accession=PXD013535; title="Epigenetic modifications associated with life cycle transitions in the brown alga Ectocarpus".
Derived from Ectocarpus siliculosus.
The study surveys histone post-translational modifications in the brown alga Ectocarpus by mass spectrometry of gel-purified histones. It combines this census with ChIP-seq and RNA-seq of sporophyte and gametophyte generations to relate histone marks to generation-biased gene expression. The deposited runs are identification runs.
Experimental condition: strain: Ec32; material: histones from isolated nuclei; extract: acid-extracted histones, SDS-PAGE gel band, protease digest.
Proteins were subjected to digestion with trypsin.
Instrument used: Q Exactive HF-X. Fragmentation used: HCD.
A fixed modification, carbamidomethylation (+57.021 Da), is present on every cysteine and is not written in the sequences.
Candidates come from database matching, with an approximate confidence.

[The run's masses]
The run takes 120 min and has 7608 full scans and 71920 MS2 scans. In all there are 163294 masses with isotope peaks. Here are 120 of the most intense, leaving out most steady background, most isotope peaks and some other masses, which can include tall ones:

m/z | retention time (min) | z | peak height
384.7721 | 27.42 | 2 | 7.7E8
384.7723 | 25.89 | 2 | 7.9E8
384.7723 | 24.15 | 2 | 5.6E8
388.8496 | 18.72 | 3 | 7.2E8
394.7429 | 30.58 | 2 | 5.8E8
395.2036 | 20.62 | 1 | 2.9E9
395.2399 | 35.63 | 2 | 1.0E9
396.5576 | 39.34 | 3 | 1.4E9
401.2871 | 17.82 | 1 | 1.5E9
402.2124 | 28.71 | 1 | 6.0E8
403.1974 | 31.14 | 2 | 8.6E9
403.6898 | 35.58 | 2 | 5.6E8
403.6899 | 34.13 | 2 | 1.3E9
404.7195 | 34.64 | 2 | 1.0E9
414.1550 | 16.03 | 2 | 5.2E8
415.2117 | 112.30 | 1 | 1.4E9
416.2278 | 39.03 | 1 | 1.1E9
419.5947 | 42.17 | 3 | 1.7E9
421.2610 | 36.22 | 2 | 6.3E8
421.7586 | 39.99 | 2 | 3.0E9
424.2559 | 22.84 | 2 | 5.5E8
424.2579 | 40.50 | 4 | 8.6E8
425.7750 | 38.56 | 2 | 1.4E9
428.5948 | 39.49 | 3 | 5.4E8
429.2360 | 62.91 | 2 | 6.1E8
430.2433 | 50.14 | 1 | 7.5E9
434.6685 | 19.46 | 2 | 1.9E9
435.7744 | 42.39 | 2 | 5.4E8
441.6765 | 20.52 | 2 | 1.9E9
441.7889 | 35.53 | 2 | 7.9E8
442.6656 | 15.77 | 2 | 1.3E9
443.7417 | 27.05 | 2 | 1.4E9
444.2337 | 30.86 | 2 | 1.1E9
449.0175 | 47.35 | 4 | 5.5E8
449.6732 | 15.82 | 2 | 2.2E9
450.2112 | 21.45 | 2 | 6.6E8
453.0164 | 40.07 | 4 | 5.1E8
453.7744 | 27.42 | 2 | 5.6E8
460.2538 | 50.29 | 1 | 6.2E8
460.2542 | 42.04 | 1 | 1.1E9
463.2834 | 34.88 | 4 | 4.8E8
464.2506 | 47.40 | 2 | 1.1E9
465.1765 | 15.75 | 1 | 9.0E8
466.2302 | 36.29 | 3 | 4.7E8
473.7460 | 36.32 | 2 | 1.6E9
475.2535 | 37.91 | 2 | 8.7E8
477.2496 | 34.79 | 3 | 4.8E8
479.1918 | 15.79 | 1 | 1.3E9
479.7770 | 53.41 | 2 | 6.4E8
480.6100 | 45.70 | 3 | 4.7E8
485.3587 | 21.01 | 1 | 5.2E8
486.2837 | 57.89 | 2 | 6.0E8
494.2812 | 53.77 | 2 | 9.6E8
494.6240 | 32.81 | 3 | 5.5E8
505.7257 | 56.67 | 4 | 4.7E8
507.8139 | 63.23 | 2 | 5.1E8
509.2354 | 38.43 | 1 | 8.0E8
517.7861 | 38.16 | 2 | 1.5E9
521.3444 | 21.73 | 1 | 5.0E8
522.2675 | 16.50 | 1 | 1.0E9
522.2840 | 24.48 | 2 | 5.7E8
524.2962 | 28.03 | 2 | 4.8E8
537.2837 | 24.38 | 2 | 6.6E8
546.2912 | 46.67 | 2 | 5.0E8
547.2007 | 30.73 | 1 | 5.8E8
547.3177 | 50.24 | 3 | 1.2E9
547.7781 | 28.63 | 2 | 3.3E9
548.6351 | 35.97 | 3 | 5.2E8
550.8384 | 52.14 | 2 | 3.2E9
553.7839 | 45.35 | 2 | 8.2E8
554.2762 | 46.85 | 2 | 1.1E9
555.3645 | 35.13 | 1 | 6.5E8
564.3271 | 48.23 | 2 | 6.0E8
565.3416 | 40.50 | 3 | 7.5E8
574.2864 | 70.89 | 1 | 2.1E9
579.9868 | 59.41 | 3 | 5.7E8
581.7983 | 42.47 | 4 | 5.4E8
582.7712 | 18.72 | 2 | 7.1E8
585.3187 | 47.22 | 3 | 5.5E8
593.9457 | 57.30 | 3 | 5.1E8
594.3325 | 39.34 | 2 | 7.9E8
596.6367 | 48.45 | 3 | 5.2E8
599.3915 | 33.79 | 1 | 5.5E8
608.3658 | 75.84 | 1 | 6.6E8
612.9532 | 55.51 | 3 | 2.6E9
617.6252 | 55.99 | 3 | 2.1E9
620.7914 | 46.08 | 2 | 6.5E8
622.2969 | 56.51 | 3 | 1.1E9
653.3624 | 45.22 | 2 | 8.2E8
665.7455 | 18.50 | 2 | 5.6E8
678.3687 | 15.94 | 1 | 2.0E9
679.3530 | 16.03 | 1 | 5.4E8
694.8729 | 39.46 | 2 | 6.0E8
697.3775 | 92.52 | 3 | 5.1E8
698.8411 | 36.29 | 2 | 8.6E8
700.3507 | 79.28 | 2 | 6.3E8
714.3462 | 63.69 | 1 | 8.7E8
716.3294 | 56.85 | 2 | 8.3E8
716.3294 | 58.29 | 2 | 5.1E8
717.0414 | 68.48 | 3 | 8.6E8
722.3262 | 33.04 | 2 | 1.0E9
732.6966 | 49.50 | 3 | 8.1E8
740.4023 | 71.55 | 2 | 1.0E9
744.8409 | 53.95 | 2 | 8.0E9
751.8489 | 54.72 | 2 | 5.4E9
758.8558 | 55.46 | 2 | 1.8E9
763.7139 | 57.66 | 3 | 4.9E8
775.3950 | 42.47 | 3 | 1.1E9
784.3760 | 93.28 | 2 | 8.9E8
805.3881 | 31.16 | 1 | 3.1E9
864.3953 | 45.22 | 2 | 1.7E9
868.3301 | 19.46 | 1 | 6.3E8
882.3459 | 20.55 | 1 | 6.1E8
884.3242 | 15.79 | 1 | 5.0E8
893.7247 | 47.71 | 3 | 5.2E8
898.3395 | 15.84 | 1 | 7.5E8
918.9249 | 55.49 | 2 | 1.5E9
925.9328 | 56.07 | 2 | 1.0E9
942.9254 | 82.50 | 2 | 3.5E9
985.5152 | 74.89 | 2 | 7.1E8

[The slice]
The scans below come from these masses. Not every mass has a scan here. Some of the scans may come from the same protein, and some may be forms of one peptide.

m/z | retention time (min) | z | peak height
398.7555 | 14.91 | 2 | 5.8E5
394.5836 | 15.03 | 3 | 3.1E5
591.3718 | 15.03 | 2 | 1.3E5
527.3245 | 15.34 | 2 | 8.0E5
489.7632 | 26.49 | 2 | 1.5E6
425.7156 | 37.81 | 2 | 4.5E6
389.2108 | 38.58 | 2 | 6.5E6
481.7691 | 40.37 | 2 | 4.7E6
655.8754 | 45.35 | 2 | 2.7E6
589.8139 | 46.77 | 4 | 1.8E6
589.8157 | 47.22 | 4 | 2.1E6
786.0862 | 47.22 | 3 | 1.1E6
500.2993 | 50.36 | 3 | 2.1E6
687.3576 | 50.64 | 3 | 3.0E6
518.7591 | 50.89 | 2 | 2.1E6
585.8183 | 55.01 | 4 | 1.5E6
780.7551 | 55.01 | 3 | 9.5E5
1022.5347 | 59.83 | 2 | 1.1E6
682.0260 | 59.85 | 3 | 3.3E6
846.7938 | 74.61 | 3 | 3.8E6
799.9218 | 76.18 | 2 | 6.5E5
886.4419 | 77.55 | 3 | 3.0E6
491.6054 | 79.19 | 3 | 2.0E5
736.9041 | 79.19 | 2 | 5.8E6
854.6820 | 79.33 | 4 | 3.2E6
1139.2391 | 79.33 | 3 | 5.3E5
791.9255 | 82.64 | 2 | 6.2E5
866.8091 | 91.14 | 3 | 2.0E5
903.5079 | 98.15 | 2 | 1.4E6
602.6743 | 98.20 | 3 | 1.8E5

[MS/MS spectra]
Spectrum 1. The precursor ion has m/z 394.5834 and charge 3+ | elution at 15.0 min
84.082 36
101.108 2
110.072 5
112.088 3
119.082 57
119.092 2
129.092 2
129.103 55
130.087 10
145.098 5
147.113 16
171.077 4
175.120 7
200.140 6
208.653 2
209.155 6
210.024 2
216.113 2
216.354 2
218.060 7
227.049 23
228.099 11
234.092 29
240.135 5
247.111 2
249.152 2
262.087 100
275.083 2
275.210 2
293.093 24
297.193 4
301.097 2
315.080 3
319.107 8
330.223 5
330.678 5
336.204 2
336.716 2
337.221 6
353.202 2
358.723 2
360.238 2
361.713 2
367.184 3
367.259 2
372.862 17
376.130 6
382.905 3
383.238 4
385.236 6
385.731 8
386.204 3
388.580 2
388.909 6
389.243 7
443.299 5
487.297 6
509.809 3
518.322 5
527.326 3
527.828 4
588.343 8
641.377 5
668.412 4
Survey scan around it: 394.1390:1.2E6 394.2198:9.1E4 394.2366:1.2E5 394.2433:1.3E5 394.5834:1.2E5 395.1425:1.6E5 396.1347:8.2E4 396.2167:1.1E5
Peak labels: y(1) 147.113; y(2) 275.210; y(4) 443.299; y(6) 668.412; y(9)^2 527.326; b(9)^2 518.322; y(1)-H2O 129.103; y(1)-NH3 130.087; b(2)-H2O 240.135; b(5)-H2O^2 297.193; b(6)-NH3^2 361.713; b(9)-NH3^2 509.809; a(1) 101.108; precursor-H2O^3 388.580; precursor-NH3^3 388.909; imm K-NH3 84.082; precursor-NH3^3 isotope 389.243; y(9)^2 isotope 527.828
ID: KEKKPQPAKK (probable)
From: Eukaryotic elongation factor-1 B gamma (EEF1Bgamma, D7G6C4)

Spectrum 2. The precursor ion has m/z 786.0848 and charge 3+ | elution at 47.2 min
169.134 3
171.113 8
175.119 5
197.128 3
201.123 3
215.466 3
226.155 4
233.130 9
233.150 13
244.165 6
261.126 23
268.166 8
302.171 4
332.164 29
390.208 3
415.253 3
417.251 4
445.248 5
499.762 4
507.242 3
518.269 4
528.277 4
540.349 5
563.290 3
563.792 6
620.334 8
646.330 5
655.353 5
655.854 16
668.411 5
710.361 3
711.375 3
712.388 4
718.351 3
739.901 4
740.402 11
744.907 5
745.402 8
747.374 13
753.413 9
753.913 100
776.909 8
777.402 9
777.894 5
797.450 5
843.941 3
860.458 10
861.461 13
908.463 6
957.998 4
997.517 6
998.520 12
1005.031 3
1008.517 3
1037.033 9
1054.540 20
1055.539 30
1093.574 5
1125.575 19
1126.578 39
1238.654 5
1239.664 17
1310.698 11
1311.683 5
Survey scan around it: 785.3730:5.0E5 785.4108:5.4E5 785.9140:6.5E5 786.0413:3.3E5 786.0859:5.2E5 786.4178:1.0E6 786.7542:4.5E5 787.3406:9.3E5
Peak labels: y(2) 244.165; y(5) 540.349; y(7) 668.411; y(8) 797.450; y(16)^2 843.941; y(17)^2 908.463; y(18)^2 957.998; y(19)^2 1008.517; y(20)^2 1037.033; y(21)^2 1093.574; b(2) 171.113; y(2)-H2O 226.155; y(20)-CH4SO^2 1005.031
ID: AVIGTVELAKEEM[Oxidation]TAEGAPKAPK (probable)
From: Eukaryotic elongation factor-1 B gamma (EEF1Bgamma, D7G6C4)

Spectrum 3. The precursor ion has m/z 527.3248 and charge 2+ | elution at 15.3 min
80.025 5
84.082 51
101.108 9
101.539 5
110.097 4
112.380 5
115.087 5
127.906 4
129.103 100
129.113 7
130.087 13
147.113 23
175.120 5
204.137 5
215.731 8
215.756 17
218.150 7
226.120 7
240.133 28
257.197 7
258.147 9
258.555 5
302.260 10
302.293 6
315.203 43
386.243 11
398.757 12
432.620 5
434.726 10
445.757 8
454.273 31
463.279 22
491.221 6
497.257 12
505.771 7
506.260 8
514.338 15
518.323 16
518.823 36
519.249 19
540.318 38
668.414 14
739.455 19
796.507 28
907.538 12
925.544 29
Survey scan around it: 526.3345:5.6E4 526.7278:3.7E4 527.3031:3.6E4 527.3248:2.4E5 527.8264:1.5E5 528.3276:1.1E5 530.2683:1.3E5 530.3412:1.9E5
Against scan 1, this peptide measures about 128.09 Da lighter. Recurring here: that scan's y(1). Shifted by that mass, divided by the ion's charge: scan 1's b(9)^2 to 454.273 (b(8)^2 here), y(4) to 315.203 (y(3) here), y(6) to 540.318 (y(5) here), y(9)^2 to 463.279 (y(8)^2 here).
Peak labels: y(1) 147.113; y(2) 218.150; y(3) 315.203; y(5) 540.318; y(6) 668.414; y(7) 796.507; y(7)^2 398.757; y(8) 925.544; y(8)^2 463.279; b(2) 258.147; b(3) 386.243; b(4) 514.338; b(6) 739.455; b(8) 907.538; b(8)^2 454.273; y(1)-H2O 129.103; y(1)-NH3 130.087; b(2)-H2O 240.133; b(8)-NH3^2 445.757; a(1) 101.108; precursor-H2O^2 518.323; internal PQ 226.120; internal KK 257.197; imm K-NH3 84.082
ID: KEKKPQPAK (confident)
From: Eukaryotic elongation factor-1 B gamma (EEF1Bgamma, D7G6C4)

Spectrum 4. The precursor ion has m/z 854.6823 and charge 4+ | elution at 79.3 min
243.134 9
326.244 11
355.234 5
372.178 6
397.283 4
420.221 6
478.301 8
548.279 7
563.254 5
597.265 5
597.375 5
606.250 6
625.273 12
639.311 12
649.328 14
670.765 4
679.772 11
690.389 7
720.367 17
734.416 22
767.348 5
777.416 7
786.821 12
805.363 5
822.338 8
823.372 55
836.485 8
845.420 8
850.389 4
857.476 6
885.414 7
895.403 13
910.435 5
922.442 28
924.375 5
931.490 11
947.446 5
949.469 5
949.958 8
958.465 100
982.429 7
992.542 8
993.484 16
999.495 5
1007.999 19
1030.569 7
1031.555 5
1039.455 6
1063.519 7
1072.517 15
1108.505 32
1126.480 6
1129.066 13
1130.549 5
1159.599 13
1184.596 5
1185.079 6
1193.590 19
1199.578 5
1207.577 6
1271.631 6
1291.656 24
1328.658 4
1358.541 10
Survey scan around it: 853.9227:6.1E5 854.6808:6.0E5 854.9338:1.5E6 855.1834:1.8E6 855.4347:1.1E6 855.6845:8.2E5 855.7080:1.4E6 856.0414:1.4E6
Peak labels: y(4) 478.301; y(6) 690.389; y(7) 777.416; y(9) 992.542; y(12) 1291.656; y(15)^2 845.420; y(17)^2 958.465; y(17)^3 639.311; y(18)^2 1007.999; y(19)^2 1072.517; y(20)^2 1129.066; y(21)^2 1193.590; y(23)^2 1271.631; y(24)^2 1328.658; b(3) 326.244; b(4) 397.283; b(9) 931.490; b(10) 1030.569; b(11) 1159.599; y(17)-H2O^2 949.469; y(17)-NH3^2 949.958; y(18)-NH3^2 999.495; y(19)-H2O^2 1063.519; y(21)-H2O^2 1184.596; y(21)-NH3^2 1185.079; internal EL 243.134; internal ELE 372.178; internal PEFNH 625.273
ID: VLIAAEYNGVELEVPEFNHPSDSKSPDFLAK (confident)
From: Eukaryotic elongation factor-1 B gamma (EEF1Bgamma, D7G6C4)

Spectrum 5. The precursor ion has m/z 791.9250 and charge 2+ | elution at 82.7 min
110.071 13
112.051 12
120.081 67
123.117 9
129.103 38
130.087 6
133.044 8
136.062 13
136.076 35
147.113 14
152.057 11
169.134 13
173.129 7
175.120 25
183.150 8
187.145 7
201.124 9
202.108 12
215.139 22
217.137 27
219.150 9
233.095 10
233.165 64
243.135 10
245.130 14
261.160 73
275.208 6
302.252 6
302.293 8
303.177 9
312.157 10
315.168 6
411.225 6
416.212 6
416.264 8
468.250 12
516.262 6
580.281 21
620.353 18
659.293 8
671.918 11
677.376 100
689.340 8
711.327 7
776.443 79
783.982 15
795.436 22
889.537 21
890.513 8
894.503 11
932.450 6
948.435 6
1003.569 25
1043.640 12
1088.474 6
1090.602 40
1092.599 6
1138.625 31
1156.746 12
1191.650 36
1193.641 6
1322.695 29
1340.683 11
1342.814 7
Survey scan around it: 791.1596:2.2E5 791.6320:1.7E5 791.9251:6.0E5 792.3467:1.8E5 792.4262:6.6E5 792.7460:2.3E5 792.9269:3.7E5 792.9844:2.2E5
Peak labels: y(1) 175.120; y(2) 303.177; y(3) 416.264; y(5) 620.353; y(6) 677.376; y(7) 776.443; y(9) 1003.569; y(10) 1090.602; y(11) 1191.650; y(12) 1322.695; b(2) 261.160; b(5) 580.281; a(2) 233.165; internal MT 233.095; internal SNL 315.168; internal TSNL 416.212; imm F 120.081
ID: LFMTSNLVGGFIQR (confident)
From: Eukaryotic elongation factor-1 B gamma (EEF1Bgamma, D7G6C4)
Another precursor seems to contribute: IMSDPFVGTLTFTR, 2+, precursor 792.91. Ions: y(7) 795.436; y(8) 894.503; y(10) 1138.625; y(12) 1340.683

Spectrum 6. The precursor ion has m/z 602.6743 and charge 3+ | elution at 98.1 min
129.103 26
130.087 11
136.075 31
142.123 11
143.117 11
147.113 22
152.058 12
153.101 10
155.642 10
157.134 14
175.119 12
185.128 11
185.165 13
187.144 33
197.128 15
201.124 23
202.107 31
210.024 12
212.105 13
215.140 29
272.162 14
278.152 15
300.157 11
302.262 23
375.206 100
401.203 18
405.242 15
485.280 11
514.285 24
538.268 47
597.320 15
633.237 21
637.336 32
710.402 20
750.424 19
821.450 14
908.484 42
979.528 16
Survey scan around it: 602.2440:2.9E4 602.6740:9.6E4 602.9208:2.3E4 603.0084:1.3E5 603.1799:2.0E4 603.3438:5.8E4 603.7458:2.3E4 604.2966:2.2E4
Peak labels: y(1) 147.113; y(2) 278.152; y(3) 375.206; y(4) 538.268; y(5) 637.336; y(6) 750.424; y(7) 821.450; y(8) 908.484; y(9) 979.528; b(2) 215.140; b(5) 514.285; y(1)-H2O 129.103; y(1)-NH3 130.087; b(2)-H2O 197.128; b(7)-H2O 710.402; a(2) 187.144; internal LA-CO 157.134; internal LA 185.128; internal TV 201.124; internal TVA 272.162; internal LAD 300.157; internal TLAD 401.203; imm Y 136.075
ID: ITLADITVASALVYPMK (confident)
From: Eukaryotic elongation factor-1 B gamma (EEF1Bgamma, D7G6C4)

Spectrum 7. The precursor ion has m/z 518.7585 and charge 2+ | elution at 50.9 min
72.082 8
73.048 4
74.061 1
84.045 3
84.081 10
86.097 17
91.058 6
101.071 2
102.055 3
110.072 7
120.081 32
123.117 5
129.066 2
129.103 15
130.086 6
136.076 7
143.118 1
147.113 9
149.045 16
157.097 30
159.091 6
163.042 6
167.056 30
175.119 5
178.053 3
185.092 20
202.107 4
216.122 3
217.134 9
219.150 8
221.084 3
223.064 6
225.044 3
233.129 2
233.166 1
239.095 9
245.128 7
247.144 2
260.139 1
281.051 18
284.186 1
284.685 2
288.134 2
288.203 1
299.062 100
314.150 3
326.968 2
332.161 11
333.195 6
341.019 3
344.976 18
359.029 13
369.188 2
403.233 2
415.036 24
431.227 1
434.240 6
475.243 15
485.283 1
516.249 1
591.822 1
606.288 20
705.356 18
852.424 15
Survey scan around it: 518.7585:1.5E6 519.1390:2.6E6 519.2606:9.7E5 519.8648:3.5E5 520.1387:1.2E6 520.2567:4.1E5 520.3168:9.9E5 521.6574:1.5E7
Peak labels: y(1) 147.113; y(2) 333.195; y(3) 434.240; y(5) 606.288; y(6) 705.356; y(7) 852.424; y(8)^2 475.243; b(2) 185.092; b(3) 332.161; b(4) 431.227; y(1)-H2O 129.103; y(1)-NH3 130.086; b(3)-H2O 314.150; a(2) 157.097; a(4) 403.233; internal PFVGD 516.249; imm V 72.082; imm T 74.061; imm K-NH3 84.081; imm F 120.081; imm W 159.091
ID: SPFVGDTWK (confident)
From: Eukaryotic elongation factor-1 B gamma (EEF1Bgamma, D7G6C4)

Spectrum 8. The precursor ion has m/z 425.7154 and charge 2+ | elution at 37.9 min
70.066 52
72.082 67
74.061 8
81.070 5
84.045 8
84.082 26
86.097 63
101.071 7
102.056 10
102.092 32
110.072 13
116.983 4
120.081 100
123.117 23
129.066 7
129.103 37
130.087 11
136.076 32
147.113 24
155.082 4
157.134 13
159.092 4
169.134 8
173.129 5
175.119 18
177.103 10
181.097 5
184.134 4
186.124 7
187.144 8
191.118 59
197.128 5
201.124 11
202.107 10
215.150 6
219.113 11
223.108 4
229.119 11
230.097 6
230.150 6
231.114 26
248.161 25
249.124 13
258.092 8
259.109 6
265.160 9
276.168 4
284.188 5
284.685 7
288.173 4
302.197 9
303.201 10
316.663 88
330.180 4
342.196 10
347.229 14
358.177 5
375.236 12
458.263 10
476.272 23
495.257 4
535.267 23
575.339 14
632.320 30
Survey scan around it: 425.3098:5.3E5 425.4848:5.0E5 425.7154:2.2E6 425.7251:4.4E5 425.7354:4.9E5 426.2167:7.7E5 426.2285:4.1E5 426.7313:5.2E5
Peak labels: y(1) 175.119; y(2) 276.168; y(3) 375.236; y(4) 535.267; y(5) 632.320; y(5)^2 316.663; b(2) 219.113; a(2) 191.118; a(3) 288.173; internal VT-CO 173.129; internal VT 201.124; internal PC-CO 230.097; internal PC 258.092; imm P 70.066; imm V 72.082; imm T 74.061; imm F 120.081
ID: AFPCVTR (probable)
From: Eukaryotic elongation factor-1 B gamma (EEF1Bgamma, D7G6C4)

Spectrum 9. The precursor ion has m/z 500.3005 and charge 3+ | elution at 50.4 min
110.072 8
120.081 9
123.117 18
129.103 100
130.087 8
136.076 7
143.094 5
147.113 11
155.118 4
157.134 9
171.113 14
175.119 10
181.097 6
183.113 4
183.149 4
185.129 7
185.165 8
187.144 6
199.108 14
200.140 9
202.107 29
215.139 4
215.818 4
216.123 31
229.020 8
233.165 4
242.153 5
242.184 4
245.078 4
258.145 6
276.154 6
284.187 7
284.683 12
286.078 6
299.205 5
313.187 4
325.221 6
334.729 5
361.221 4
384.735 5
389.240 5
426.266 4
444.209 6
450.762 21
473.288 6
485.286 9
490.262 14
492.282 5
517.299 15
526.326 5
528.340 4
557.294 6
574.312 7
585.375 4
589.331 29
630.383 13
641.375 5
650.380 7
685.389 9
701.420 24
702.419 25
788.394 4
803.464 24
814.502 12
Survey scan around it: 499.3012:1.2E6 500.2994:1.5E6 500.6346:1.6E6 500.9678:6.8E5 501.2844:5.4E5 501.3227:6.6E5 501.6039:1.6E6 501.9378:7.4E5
Peak labels: y(1) 147.113; y(2) 276.154; y(3) 389.240; y(5) 517.299; y(6) 630.383; y(7) 701.420; y(8) 814.502; y(10)^2 528.340; y(12)^2 650.380; b(2) 200.140; b(4) 444.209; b(5) 557.294; b(6) 685.389; y(1)-H2O 129.103; y(1)-NH3 130.087; y(2)-H2O 258.145; y(12)-H2O^2 641.375; b(2)-NH3 183.113; internal ALGA 313.187
ID: AKEDLKIALGALEK (confident)
From: Eukaryotic elongation factor-1 B gamma (EEF1Bgamma, D7G6C4)

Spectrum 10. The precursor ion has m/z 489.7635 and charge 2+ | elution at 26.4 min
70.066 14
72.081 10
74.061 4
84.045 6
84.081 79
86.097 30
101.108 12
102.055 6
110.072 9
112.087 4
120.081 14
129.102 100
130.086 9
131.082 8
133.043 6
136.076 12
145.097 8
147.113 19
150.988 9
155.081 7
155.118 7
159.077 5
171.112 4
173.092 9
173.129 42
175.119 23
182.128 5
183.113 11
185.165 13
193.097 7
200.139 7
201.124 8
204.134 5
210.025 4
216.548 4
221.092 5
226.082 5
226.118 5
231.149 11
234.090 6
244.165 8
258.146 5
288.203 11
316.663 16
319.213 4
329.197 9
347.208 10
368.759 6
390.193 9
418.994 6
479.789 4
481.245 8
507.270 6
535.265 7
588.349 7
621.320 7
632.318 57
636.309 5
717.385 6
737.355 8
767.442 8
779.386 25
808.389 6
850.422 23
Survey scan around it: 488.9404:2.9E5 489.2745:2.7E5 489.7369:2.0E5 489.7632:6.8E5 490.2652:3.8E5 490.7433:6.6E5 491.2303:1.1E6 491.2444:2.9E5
Against scan 8, this peptide measures about 128.10 Da heavier. Shared peaks include scan 8's y(1), y(4), y(5) and y(5)^2. Moved by the same mass: scan 8's b(2) to 347.208 (b(3) here).
Peak labels: y(1) 175.119; y(4) 535.265; y(5) 632.318; y(5)^2 316.663; y(6) 779.386; y(6)^2 390.193; y(7) 850.422; b(2) 200.139; b(3) 347.208; b(2)-H2O 182.128; b(2)-NH3 183.113; b(3)-H2O 329.197; a(1) 101.108; a(3) 319.213; precursor-NH3^2 481.245; imm P 70.066; imm V 72.081; imm T 74.061; imm K-NH3 84.081; imm R-NH3 112.087; imm F 120.081; imm C(cam) 133.043
ID: KAFPCVTR (confident)
From: Eukaryotic elongation factor-1 B gamma (EEF1Bgamma, D7G6C4)

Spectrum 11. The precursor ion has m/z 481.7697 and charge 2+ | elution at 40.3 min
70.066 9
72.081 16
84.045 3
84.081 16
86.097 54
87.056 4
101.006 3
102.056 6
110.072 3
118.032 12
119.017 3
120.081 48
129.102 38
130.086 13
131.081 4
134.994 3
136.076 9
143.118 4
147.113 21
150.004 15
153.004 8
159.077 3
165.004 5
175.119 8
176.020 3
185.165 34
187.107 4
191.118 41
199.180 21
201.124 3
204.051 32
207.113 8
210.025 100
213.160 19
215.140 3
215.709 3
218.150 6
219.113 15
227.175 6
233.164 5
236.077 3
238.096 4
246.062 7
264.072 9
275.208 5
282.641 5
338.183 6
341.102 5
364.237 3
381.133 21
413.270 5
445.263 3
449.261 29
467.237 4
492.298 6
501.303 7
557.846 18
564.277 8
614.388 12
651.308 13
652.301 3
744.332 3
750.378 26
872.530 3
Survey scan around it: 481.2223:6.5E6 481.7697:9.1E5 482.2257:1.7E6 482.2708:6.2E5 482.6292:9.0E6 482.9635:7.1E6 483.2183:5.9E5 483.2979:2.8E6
Peak labels: y(1) 175.119; y(2) 338.183; y(4) 564.277; y(4)^2 282.641; y(5) 651.308; y(6) 750.378; b(2) 213.160; a(2) 185.165; imm P 70.066; imm V 72.081; imm E-H2O 84.045; imm L/I 86.097; imm E 102.056; imm Y 136.076
ID: LVVSPEYR (confident)
From: Eukaryotic elongation factor-1 B gamma (EEF1Bgamma, D7G6C4)

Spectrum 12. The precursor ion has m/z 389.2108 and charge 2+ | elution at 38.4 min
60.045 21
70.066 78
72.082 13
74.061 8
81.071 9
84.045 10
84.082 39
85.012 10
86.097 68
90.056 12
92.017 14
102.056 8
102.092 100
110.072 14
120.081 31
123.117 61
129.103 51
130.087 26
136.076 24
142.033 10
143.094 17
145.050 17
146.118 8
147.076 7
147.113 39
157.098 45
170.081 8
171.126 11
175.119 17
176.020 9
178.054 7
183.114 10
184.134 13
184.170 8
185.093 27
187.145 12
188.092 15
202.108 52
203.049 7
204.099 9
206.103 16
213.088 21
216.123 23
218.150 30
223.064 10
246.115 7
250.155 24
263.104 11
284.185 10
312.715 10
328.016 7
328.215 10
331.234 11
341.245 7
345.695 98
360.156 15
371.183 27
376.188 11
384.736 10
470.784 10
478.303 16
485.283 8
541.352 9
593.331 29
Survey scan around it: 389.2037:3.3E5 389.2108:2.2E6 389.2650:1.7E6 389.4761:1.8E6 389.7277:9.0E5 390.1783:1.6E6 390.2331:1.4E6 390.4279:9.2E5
Peak labels: y(1) 147.113; y(2) 218.150; y(3) 331.234; y(4) 478.303; y(5) 593.331; y(6)^2 345.695; b(2) 185.093; y(1)-H2O 129.103; y(1)-NH3 130.087; a(1) 60.045; a(2) 157.098; internal PDF 360.156; internal DFL 376.188; imm P 70.066; imm K-NH3 84.082; imm L/I 86.097; imm F 120.081
ID: SPDFLAK (confident)
From: Eukaryotic elongation factor-1 B gamma (EEF1Bgamma, D7G6C4)

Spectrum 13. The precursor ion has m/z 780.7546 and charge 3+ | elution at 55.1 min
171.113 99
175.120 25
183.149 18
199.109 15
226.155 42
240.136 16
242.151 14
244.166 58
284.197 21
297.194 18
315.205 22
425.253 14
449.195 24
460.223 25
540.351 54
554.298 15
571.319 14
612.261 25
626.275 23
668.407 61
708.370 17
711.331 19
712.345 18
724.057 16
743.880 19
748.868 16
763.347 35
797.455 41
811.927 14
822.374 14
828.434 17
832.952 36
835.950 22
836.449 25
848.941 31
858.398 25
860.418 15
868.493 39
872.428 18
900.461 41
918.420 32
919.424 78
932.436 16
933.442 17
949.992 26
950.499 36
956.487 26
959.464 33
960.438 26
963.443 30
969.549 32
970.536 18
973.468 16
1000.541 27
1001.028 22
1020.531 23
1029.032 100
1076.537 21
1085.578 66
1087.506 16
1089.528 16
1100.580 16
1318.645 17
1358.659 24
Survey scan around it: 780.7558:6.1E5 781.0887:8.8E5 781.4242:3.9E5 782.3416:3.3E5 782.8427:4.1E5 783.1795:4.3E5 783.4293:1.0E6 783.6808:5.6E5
Compared with scan 2, this peptide measures about 15.99 Da lighter. Recurring here: scan 2's b(2), y(2), y(5), y(7) and y(8). Moved by the same mass, divided by the ion's charge: that scan's y(16)^2 to 835.950, y(17)^2 to 900.461, y(18)^2 to 949.992, y(19)^2 to 1000.541, y(20)^2 to 1029.032.
Peak labels: y(2) 244.166; y(3) 315.205; y(5) 540.351; y(7) 668.407; y(8) 797.455; y(9) 868.493; y(10) 969.549; y(11) 1100.580; y(13) 1358.659; y(14)^2 743.880; y(16)^2 835.950; y(17)^2 900.461; y(18)^2 949.992; y(19)^2 1000.541; y(20)^2 1029.032; y(21)^2 1085.578; y(21)^3 724.057; b(2) 171.113; b(3) 284.197; y(2)-H2O 226.155; y(3)-H2O 297.194; y(20)-NH3^2 1020.531; y(16)^2 isotope 836.449; y(18)^2 isotope 950.499
ID: AVIGTVELAKEEMTAEGAPKAPK (confident)
From: Eukaryotic elongation factor-1 B gamma (EEF1Bgamma, D7G6C4)

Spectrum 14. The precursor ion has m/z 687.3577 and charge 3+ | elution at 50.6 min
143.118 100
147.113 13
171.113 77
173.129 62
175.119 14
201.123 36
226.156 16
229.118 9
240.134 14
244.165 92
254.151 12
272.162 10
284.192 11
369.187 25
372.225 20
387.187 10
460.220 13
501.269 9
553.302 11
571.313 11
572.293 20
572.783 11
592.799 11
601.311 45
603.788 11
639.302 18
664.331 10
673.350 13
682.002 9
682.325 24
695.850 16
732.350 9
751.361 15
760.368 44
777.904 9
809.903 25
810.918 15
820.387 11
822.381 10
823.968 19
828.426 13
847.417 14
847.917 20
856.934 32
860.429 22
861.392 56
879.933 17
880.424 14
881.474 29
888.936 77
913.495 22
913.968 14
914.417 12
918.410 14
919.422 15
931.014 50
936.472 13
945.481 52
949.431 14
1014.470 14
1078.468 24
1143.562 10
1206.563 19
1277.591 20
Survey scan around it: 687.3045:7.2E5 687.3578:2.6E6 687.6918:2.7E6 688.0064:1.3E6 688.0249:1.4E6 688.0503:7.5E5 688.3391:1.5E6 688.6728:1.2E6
Against scan 2, this peptide measures about 296.18 Da lighter. Shared peaks include that scan's b(2) and y(2). Shifted by that mass, divided by the ion's charge: that scan's y(7) to 372.225 (y(4) here), y(8) to 501.269 (y(5) here), y(16)^2 to 695.850 (y(13)^2 here), y(17)^2 to 760.368 (y(14)^2 here), y(18)^2 to 809.903 (y(15)^2 here).
Peak labels: y(1) 147.113; y(2) 244.165; y(4) 372.225; y(5) 501.269; y(7) 673.350; y(8) 820.387; y(9) 949.431; y(10) 1078.468; y(11) 1206.563; y(11)^2 603.788; y(12) 1277.591; y(12)^2 639.302; y(13)^2 695.850; y(14)^2 760.368; y(15)^2 809.903; y(16)^2 860.429; y(17)^2 888.936; y(18)^2 945.481; b(2) 171.113; b(3) 284.192; y(2)-H2O 226.156; y(10)-CH4SO 1014.470; y(14)-H2O^2 751.361; y(15)-CH4SO^2 777.904; y(16)-CH4SO^2 828.426; y(17)-CH4SO^2 856.934; y(17)-H2O^2 879.933; y(17)-NH3^2 880.424; y(18)-H2O^2 936.472; a(2) 143.118; internal TV-CO 173.129; internal TV 201.123; internal VE 229.118; internal IGT-H2O 254.151; internal IGT 272.162; internal KEE 387.187
ID: AVIGTVELAKEEM[Oxidation]TAEGAPK (confident)
From: Eukaryotic elongation factor-1 B gamma (EEF1Bgamma, D7G6C4)

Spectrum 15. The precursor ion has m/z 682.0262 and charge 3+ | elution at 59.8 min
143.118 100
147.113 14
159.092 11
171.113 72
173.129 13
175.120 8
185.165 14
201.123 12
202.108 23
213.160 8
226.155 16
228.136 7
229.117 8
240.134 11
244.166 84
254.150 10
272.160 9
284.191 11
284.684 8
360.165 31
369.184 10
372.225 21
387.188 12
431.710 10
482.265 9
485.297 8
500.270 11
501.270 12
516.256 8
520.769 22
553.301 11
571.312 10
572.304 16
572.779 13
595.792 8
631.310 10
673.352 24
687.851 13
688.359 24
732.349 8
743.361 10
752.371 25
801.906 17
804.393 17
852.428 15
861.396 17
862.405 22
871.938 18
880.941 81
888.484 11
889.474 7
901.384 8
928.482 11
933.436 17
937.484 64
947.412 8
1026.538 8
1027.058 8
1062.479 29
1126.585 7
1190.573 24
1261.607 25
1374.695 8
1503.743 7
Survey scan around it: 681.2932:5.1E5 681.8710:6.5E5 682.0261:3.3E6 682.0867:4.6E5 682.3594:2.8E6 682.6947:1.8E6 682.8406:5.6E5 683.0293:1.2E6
Against scan 14, the neutral mass is about 15.99 Da lighter. Recurring here: scan 14's b(2), y(1), y(2), y(4), y(5) and y(7). Moved by the same mass, divided by the ion's charge: that scan's y(8) to 804.393, y(9) to 933.436, y(10) to 1062.479, y(11) to 1190.573, y(11)^2 to 595.792.
Peak labels: y(1) 147.113; y(2) 244.166; y(4) 372.225; y(5) 501.270; y(6) 572.304; y(7) 673.352; y(8) 804.393; y(9) 933.436; y(10) 1062.479; y(11) 1190.573; y(11)^2 595.792; y(12) 1261.607; y(12)^2 631.310; y(13) 1374.695; y(13)^2 687.851; y(14) 1503.743; y(14)^2 752.371; y(15)^2 801.906; y(16)^2 852.428; y(17)^2 880.941; y(18)^2 937.484; b(2) 171.113; y(2)-H2O 226.155; y(14)-H2O^2 743.361; y(17)-H2O^2 871.938; y(18)-H2O^2 928.482; a(2) 143.118; internal TV-CO 173.129; internal VI-CO 185.165; internal TV 201.123; internal VI 213.160; internal VE 229.117; internal IGT-H2O 254.150; internal IGT 272.160; internal KEE 387.188
ID: AVIGTVELAKEEMTAEGAPK (confident)
From: Eukaryotic elongation factor-1 B gamma (EEF1Bgamma, D7G6C4)

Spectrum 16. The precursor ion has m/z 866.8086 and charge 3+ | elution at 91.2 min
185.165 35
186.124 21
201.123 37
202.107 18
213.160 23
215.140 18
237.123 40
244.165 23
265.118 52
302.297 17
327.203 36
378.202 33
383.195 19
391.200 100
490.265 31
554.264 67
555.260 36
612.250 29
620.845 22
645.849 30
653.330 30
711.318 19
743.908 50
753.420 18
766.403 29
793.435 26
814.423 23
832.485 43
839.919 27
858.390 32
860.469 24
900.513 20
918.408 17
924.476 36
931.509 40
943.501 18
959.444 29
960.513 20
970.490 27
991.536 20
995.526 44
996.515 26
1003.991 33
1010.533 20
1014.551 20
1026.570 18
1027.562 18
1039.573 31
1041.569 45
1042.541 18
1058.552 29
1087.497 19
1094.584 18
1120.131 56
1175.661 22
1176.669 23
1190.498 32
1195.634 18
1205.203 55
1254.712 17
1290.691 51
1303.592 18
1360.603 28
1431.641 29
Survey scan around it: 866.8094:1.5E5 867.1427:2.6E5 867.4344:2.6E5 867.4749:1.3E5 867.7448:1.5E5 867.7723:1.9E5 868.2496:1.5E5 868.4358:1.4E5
Peak labels: y(3) 391.200; y(4) 554.264; y(5) 653.330; y(6) 766.403; y(8) 924.476; y(9) 995.526; y(10) 1094.584; y(11) 1195.634; b(2) 265.118; b(3) 378.202; b(9) 991.536; b(11) 1175.661; b(12) 1290.691; b(12)^2 645.849; y(3)-CH4SO 327.203; y(4)-CH4SO 490.265; b(14)-H2O^2 743.908; b(15)-H2O^2 793.435; b(20)-NH3^2 1014.551; a(2) 237.123; b(11) isotope 1176.669
ID: TYLVGDKITLADITVASALVYPM[Oxidation]K (confident)
From: Eukaryotic elongation factor-1 B gamma (EEF1Bgamma, D7G6C4)

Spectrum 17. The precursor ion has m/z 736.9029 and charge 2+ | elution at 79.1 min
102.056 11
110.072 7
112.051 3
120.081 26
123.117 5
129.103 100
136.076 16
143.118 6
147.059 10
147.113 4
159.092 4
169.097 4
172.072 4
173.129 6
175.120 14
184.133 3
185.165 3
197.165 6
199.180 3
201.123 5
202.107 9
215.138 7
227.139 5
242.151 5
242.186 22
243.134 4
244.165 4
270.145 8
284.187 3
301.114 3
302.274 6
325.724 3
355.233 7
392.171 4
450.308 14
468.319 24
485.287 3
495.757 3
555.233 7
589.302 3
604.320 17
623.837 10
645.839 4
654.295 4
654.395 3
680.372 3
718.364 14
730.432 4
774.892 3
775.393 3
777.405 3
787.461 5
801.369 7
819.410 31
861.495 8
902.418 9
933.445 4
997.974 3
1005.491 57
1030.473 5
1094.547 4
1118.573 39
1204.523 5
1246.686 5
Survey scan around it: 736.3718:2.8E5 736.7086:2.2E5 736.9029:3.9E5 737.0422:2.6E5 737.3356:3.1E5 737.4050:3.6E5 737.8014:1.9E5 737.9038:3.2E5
Peak labels: y(1) 175.120; y(5) 604.320; y(6) 718.364; y(7) 819.410; y(8) 1005.491; y(9) 1118.573; y(10)^2 623.837; y(11)^2 680.372; b(2) 227.139; b(3) 355.233; b(4) 468.319; b(5) 654.395; b(4)-H2O 450.308; internal PA 169.097; internal LK 242.186; imm F 120.081; imm W 159.092
ID: [Acetyl]-ALKLWTNPANFR (confident)
From: Eukaryotic elongation factor-1 B gamma (EEF1Bgamma, D7G6C4)

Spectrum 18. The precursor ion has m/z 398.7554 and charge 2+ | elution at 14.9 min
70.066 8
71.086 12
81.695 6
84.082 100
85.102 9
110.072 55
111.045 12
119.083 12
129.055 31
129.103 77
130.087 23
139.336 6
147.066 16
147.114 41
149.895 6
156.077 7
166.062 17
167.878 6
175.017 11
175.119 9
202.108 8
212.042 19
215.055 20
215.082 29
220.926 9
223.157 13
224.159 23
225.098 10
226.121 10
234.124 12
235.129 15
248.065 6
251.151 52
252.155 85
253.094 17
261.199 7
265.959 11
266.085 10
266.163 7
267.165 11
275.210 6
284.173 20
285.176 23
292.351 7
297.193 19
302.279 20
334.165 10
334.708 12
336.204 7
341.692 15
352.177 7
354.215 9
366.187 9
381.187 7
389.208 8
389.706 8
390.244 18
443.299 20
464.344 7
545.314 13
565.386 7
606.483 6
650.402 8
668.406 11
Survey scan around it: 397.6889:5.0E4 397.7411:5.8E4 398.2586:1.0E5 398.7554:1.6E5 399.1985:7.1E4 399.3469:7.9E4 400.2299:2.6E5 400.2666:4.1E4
Against scan 1, this peptide measures about 385.23 Da lighter. The peaks in common include scan 1's y(1), y(2), y(4) and y(6). Shifted by that mass, divided by the ion's charge: scan 1's y(9)^2 to 334.708 (y(6)^2 here).
Peak labels: y(1) 147.114; y(2) 275.210; y(4) 443.299; y(6) 668.406; y(6)^2 334.708; b(3) 354.215; b(6) 650.402; y(1)-H2O 129.103; y(1)-NH3 130.087; b(3)-H2O 336.204; precursor-NH3^2 390.244; imm P 70.066; imm K-NH3 84.082
ID: KPQPAKK (probable)
From: Eukaryotic elongation factor-1 B gamma (EEF1Bgamma, D7G6C4)

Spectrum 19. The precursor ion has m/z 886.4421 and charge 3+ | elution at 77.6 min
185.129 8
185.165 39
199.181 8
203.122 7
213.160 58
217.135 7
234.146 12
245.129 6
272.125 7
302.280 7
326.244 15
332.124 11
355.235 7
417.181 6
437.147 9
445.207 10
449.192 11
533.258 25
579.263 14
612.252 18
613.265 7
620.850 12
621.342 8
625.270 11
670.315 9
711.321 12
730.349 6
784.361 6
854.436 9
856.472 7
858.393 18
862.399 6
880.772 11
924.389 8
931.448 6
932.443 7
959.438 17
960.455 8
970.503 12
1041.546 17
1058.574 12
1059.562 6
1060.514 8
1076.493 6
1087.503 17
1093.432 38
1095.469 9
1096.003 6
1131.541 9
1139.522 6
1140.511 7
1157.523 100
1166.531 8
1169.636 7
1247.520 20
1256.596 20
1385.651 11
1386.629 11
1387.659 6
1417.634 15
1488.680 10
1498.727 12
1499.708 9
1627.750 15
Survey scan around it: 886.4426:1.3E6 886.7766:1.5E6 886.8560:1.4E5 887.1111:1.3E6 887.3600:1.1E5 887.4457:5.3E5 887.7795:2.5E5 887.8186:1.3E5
Relative to scan 4, the neutral mass is about 758.40 Da lighter. The peaks in common include scan 4's b(3). Shifted by that mass, divided by the ion's charge: scan 4's y(9) to 234.146 (y(2) here), y(12) to 533.258 (y(5) here), y(17)^2 to 579.263 (y(10)^2 here).
Peak labels: y(2) 234.146; y(5) 533.258; y(6) 670.315; y(7) 784.361; y(10) 1157.523; y(10)^2 579.263; y(11) 1256.596; y(12) 1385.651; y(13) 1498.727; y(14) 1627.750; y(21)^2 1166.531; b(2) 213.160; b(3) 326.244; y(10)-H2O 1139.522; y(10)-NH3 1140.511; b(8)-H2O 856.472; a(2) 185.165; precursor-NH3^3 880.772; internal IA 185.129; internal AAE 272.125; internal PEFNH 625.270
ID: VLIAAEYNGVELEVPEFNHPSDSK (probable)
From: Eukaryotic elongation factor-1 B gamma (EEF1Bgamma, D7G6C4)

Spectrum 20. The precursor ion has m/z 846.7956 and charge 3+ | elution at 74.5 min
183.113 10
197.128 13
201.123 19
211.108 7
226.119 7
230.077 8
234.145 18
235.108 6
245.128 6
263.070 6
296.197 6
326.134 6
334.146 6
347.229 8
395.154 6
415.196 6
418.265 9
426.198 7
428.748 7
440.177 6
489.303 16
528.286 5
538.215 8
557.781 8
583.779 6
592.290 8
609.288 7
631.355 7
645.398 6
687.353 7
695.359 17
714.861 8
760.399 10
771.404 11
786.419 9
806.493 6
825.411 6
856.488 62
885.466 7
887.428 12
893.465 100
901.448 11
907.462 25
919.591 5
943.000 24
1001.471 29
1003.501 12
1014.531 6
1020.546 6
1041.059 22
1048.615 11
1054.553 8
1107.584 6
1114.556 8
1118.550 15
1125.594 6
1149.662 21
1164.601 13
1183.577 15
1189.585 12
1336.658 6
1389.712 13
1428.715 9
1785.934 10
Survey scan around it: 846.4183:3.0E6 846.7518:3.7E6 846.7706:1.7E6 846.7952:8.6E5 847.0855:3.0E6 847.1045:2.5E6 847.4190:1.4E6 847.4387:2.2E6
Peak labels: y(6) 631.355; y(7) 760.399; y(8) 907.462; y(9) 1020.546; y(10) 1107.584; y(11) 1164.601; y(13) 1389.712; y(13)^2 695.359; b(8) 806.493; b(10) 1048.615; b(11) 1149.662
ID: SPLGRVPVLETPQGSIFESNAIAR (probable)
From: Eukaryotic elongation factor-1 B gamma (EEF1Bgamma, D7G6C4)

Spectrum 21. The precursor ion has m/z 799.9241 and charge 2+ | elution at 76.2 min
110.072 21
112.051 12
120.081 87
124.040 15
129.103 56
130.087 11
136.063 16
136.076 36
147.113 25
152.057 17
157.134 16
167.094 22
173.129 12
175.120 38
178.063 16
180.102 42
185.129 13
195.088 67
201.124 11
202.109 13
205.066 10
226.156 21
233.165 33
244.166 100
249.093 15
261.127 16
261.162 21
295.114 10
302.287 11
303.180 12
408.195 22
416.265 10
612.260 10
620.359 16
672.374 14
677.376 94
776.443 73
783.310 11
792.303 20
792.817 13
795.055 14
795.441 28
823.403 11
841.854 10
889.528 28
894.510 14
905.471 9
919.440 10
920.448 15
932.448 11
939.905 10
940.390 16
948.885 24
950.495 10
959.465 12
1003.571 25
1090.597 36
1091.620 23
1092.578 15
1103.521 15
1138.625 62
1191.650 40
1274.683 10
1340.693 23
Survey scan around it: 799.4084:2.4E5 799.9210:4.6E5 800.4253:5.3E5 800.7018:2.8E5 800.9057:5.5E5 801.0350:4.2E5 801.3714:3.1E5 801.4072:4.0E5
Relative to scan 5, the neutral mass is about 16.00 Da heavier. Recurring here: scan 5's y(2), y(3), y(5), y(6), y(7), y(9), y(10) and y(11).
Peak labels: y(1) 175.120; y(2) 303.180; y(3) 416.265; y(5) 620.359; y(6) 677.376; y(7) 776.443; y(8) 889.528; y(9) 1003.571; y(10) 1090.597; y(11) 1191.650; b(2) 261.162; b(3) 408.195; b(7) 823.403; y(12)-CH4SO 1274.683; a(2) 233.165; imm F 120.081
ID: LFM[Oxidation]TSNLVGGFIQR (confident)
From: Eukaryotic elongation factor-1 B gamma (EEF1Bgamma, D7G6C4)
Another precursor seems to contribute: IM[Oxidation]SDPFVGTLTFTR, 2+, precursor 800.91. Ions: b(2) 261.127; y(7) 795.441; y(8) 894.510; y(10) 1138.625; y(12) 1340.693

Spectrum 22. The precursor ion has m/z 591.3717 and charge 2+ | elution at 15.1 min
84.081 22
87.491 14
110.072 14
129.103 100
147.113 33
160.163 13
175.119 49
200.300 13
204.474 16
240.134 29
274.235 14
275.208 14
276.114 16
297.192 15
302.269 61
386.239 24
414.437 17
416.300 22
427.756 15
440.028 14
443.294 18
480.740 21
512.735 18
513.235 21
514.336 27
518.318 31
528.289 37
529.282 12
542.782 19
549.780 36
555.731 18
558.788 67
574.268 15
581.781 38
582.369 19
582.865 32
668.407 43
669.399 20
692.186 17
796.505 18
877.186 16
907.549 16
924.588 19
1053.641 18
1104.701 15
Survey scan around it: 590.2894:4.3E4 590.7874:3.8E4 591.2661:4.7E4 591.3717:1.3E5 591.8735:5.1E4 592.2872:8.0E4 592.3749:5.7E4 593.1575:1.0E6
The same neutral mass as scan 1, in a different charge state and at about the same time. The peaks in common include that scan's b(9)^2, y(1), y(2), y(4) and y(6).
Peak labels: y(1) 147.113; y(2) 275.208; y(4) 443.294; y(6) 668.407; y(7) 796.505; y(8) 924.588; y(9) 1053.641; b(3) 386.239; b(4) 514.336; b(8) 907.549; b(9)^2 518.318; y(1)-H2O 129.103; b(2)-H2O 240.134; b(5)-H2O^2 297.192; precursor-H2O^2 582.369; precursor-NH3^2 582.865; imm K-NH3 84.081
ID: KEKKPQPAKK (confident)
From: Eukaryotic elongation factor-1 B gamma (EEF1Bgamma, D7G6C4)

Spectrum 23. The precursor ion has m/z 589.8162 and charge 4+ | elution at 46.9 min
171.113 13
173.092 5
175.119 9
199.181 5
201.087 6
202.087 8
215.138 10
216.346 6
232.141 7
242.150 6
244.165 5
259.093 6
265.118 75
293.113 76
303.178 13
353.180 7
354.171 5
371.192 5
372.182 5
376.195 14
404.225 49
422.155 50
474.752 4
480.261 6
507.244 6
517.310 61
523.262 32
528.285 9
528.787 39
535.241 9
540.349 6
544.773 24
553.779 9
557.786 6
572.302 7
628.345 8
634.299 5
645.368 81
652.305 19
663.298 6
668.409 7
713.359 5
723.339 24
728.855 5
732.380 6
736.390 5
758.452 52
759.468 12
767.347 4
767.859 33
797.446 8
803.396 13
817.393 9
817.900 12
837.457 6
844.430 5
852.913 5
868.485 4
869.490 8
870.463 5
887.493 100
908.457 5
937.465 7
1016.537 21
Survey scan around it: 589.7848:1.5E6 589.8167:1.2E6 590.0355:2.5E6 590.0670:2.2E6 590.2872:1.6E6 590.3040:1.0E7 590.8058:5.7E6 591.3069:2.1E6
Same neutral mass as scan 2, at another charge and at about the same time. Shared peaks include that scan's b(2), y(2), y(5), y(7), y(8) and y(17)^2.
Peak labels: y(2) 244.165; y(5) 540.349; y(7) 668.409; y(8) 797.446; y(9) 868.485; y(17)^2 908.457; b(2) 171.113
ID: AVIGTVELAKEEM[Oxidation]TAEGAPKAPK (probable)
From: Eukaryotic elongation factor-1 B gamma (EEF1Bgamma, D7G6C4)
Another precursor seems to contribute: KAGDVTYADVRGDEGVAEFSNR, 4+, precursor 589.78. Ions: y(1) 175.119; y(3) 376.195; y(4) 523.262; b(6) 572.302; y(5) 652.305; y(6) 723.339

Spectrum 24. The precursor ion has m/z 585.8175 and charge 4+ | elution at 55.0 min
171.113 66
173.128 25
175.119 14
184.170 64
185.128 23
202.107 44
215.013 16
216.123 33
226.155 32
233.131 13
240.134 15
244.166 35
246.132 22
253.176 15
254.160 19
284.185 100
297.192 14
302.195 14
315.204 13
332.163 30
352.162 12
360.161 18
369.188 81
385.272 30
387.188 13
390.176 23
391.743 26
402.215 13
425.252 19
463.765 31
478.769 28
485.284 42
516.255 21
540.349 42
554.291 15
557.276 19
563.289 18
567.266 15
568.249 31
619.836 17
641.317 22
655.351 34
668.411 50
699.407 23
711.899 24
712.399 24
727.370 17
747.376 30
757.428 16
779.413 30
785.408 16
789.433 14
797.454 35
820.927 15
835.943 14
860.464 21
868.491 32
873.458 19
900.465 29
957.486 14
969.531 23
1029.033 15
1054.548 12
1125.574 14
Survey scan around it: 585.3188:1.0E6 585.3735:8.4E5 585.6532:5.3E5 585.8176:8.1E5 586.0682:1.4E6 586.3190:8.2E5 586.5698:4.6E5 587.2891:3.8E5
Same neutral mass as scan 13, in a different charge state and at about the same time. The peaks in common include that scan's y(5), y(7), y(8), y(9), y(10), y(16)^2, y(17)^2 and y(20)^2.
Peak labels: y(2) 244.166; y(3) 315.204; y(5) 540.349; y(7) 668.411; y(8) 797.454; y(9) 868.491; y(10) 969.531; y(16)^2 835.943; y(17)^2 900.465; y(20)^2 1029.033; b(2) 171.113; y(2)-H2O 226.155; y(3)-H2O 297.192; internal KEE 387.188
ID: AVIGTVELAKEEMTAEGAPKAPK (confident)
From: Eukaryotic elongation factor-1 B gamma (EEF1Bgamma, D7G6C4)

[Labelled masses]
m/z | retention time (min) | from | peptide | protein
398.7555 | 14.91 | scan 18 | KPQPAKK | EEF1Bgamma
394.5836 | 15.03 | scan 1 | KEKKPQPAKK | EEF1Bgamma
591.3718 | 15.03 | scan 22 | KEKKPQPAKK | EEF1Bgamma
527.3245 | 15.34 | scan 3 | KEKKPQPAK | EEF1Bgamma
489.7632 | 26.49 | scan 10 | KAFPCVTR | EEF1Bgamma
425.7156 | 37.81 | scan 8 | AFPCVTR | EEF1Bgamma
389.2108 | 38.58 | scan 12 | SPDFLAK | EEF1Bgamma
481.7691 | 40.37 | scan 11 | LVVSPEYR | EEF1Bgamma
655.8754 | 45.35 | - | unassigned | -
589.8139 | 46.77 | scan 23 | AVIGTVELAKEEM[Oxidation]TAEGAPKAPK | EEF1Bgamma
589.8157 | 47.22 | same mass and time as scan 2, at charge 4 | AVIGTVELAKEEM[Oxidation]TAEGAPKAPK | EEF1Bgamma
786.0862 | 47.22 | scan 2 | AVIGTVELAKEEM[Oxidation]TAEGAPKAPK | EEF1Bgamma
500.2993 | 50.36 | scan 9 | AKEDLKIALGALEK | EEF1Bgamma
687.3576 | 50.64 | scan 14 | AVIGTVELAKEEM[Oxidation]TAEGAPK | EEF1Bgamma
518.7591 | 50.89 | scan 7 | SPFVGDTWK | EEF1Bgamma
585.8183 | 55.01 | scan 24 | AVIGTVELAKEEMTAEGAPKAPK | EEF1Bgamma
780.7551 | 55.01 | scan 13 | AVIGTVELAKEEMTAEGAPKAPK | EEF1Bgamma
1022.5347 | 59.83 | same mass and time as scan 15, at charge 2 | AVIGTVELAKEEMTAEGAPK | EEF1Bgamma
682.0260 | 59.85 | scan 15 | AVIGTVELAKEEMTAEGAPK | EEF1Bgamma
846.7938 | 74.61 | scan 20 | SPLGRVPVLETPQGSIFESNAIAR | EEF1Bgamma
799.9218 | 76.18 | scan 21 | LFM[Oxidation]TSNLVGGFIQR | EEF1Bgamma
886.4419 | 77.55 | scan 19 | VLIAAEYNGVELEVPEFNHPSDSK | EEF1Bgamma
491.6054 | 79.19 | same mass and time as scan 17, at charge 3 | [Acetyl]-ALKLWTNPANFR | EEF1Bgamma
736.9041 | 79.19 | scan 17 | [Acetyl]-ALKLWTNPANFR | EEF1Bgamma
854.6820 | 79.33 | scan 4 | VLIAAEYNGVELEVPEFNHPSDSKSPDFLAK | EEF1Bgamma
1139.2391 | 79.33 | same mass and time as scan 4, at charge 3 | VLIAAEYNGVELEVPEFNHPSDSKSPDFLAK | EEF1Bgamma
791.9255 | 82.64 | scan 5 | LFMTSNLVGGFIQR | EEF1Bgamma
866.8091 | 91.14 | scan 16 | TYLVGDKITLADITVASALVYPM[Oxidation]K | EEF1Bgamma
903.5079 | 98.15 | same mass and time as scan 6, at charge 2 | ITLADITVASALVYPMK | EEF1Bgamma
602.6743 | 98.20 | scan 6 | ITLADITVASALVYPMK | EEF1Bgamma

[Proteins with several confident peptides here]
- Scans 1, 2, 3, 4, 5, 6, 7, 8, 9, 10, 11, 12, 13, 14, 15, 16, 17, 18, 19, 20, 21, 22, 23 and 24: 18 peptides of Eukaryotic elongation factor-1 B gamma (EEF1Bgamma, D7G6C4). These scans cover residues 2-13, 17-71, 129-142, 148-187, 200-232, 272-280 and 320-333 of its 420 residues.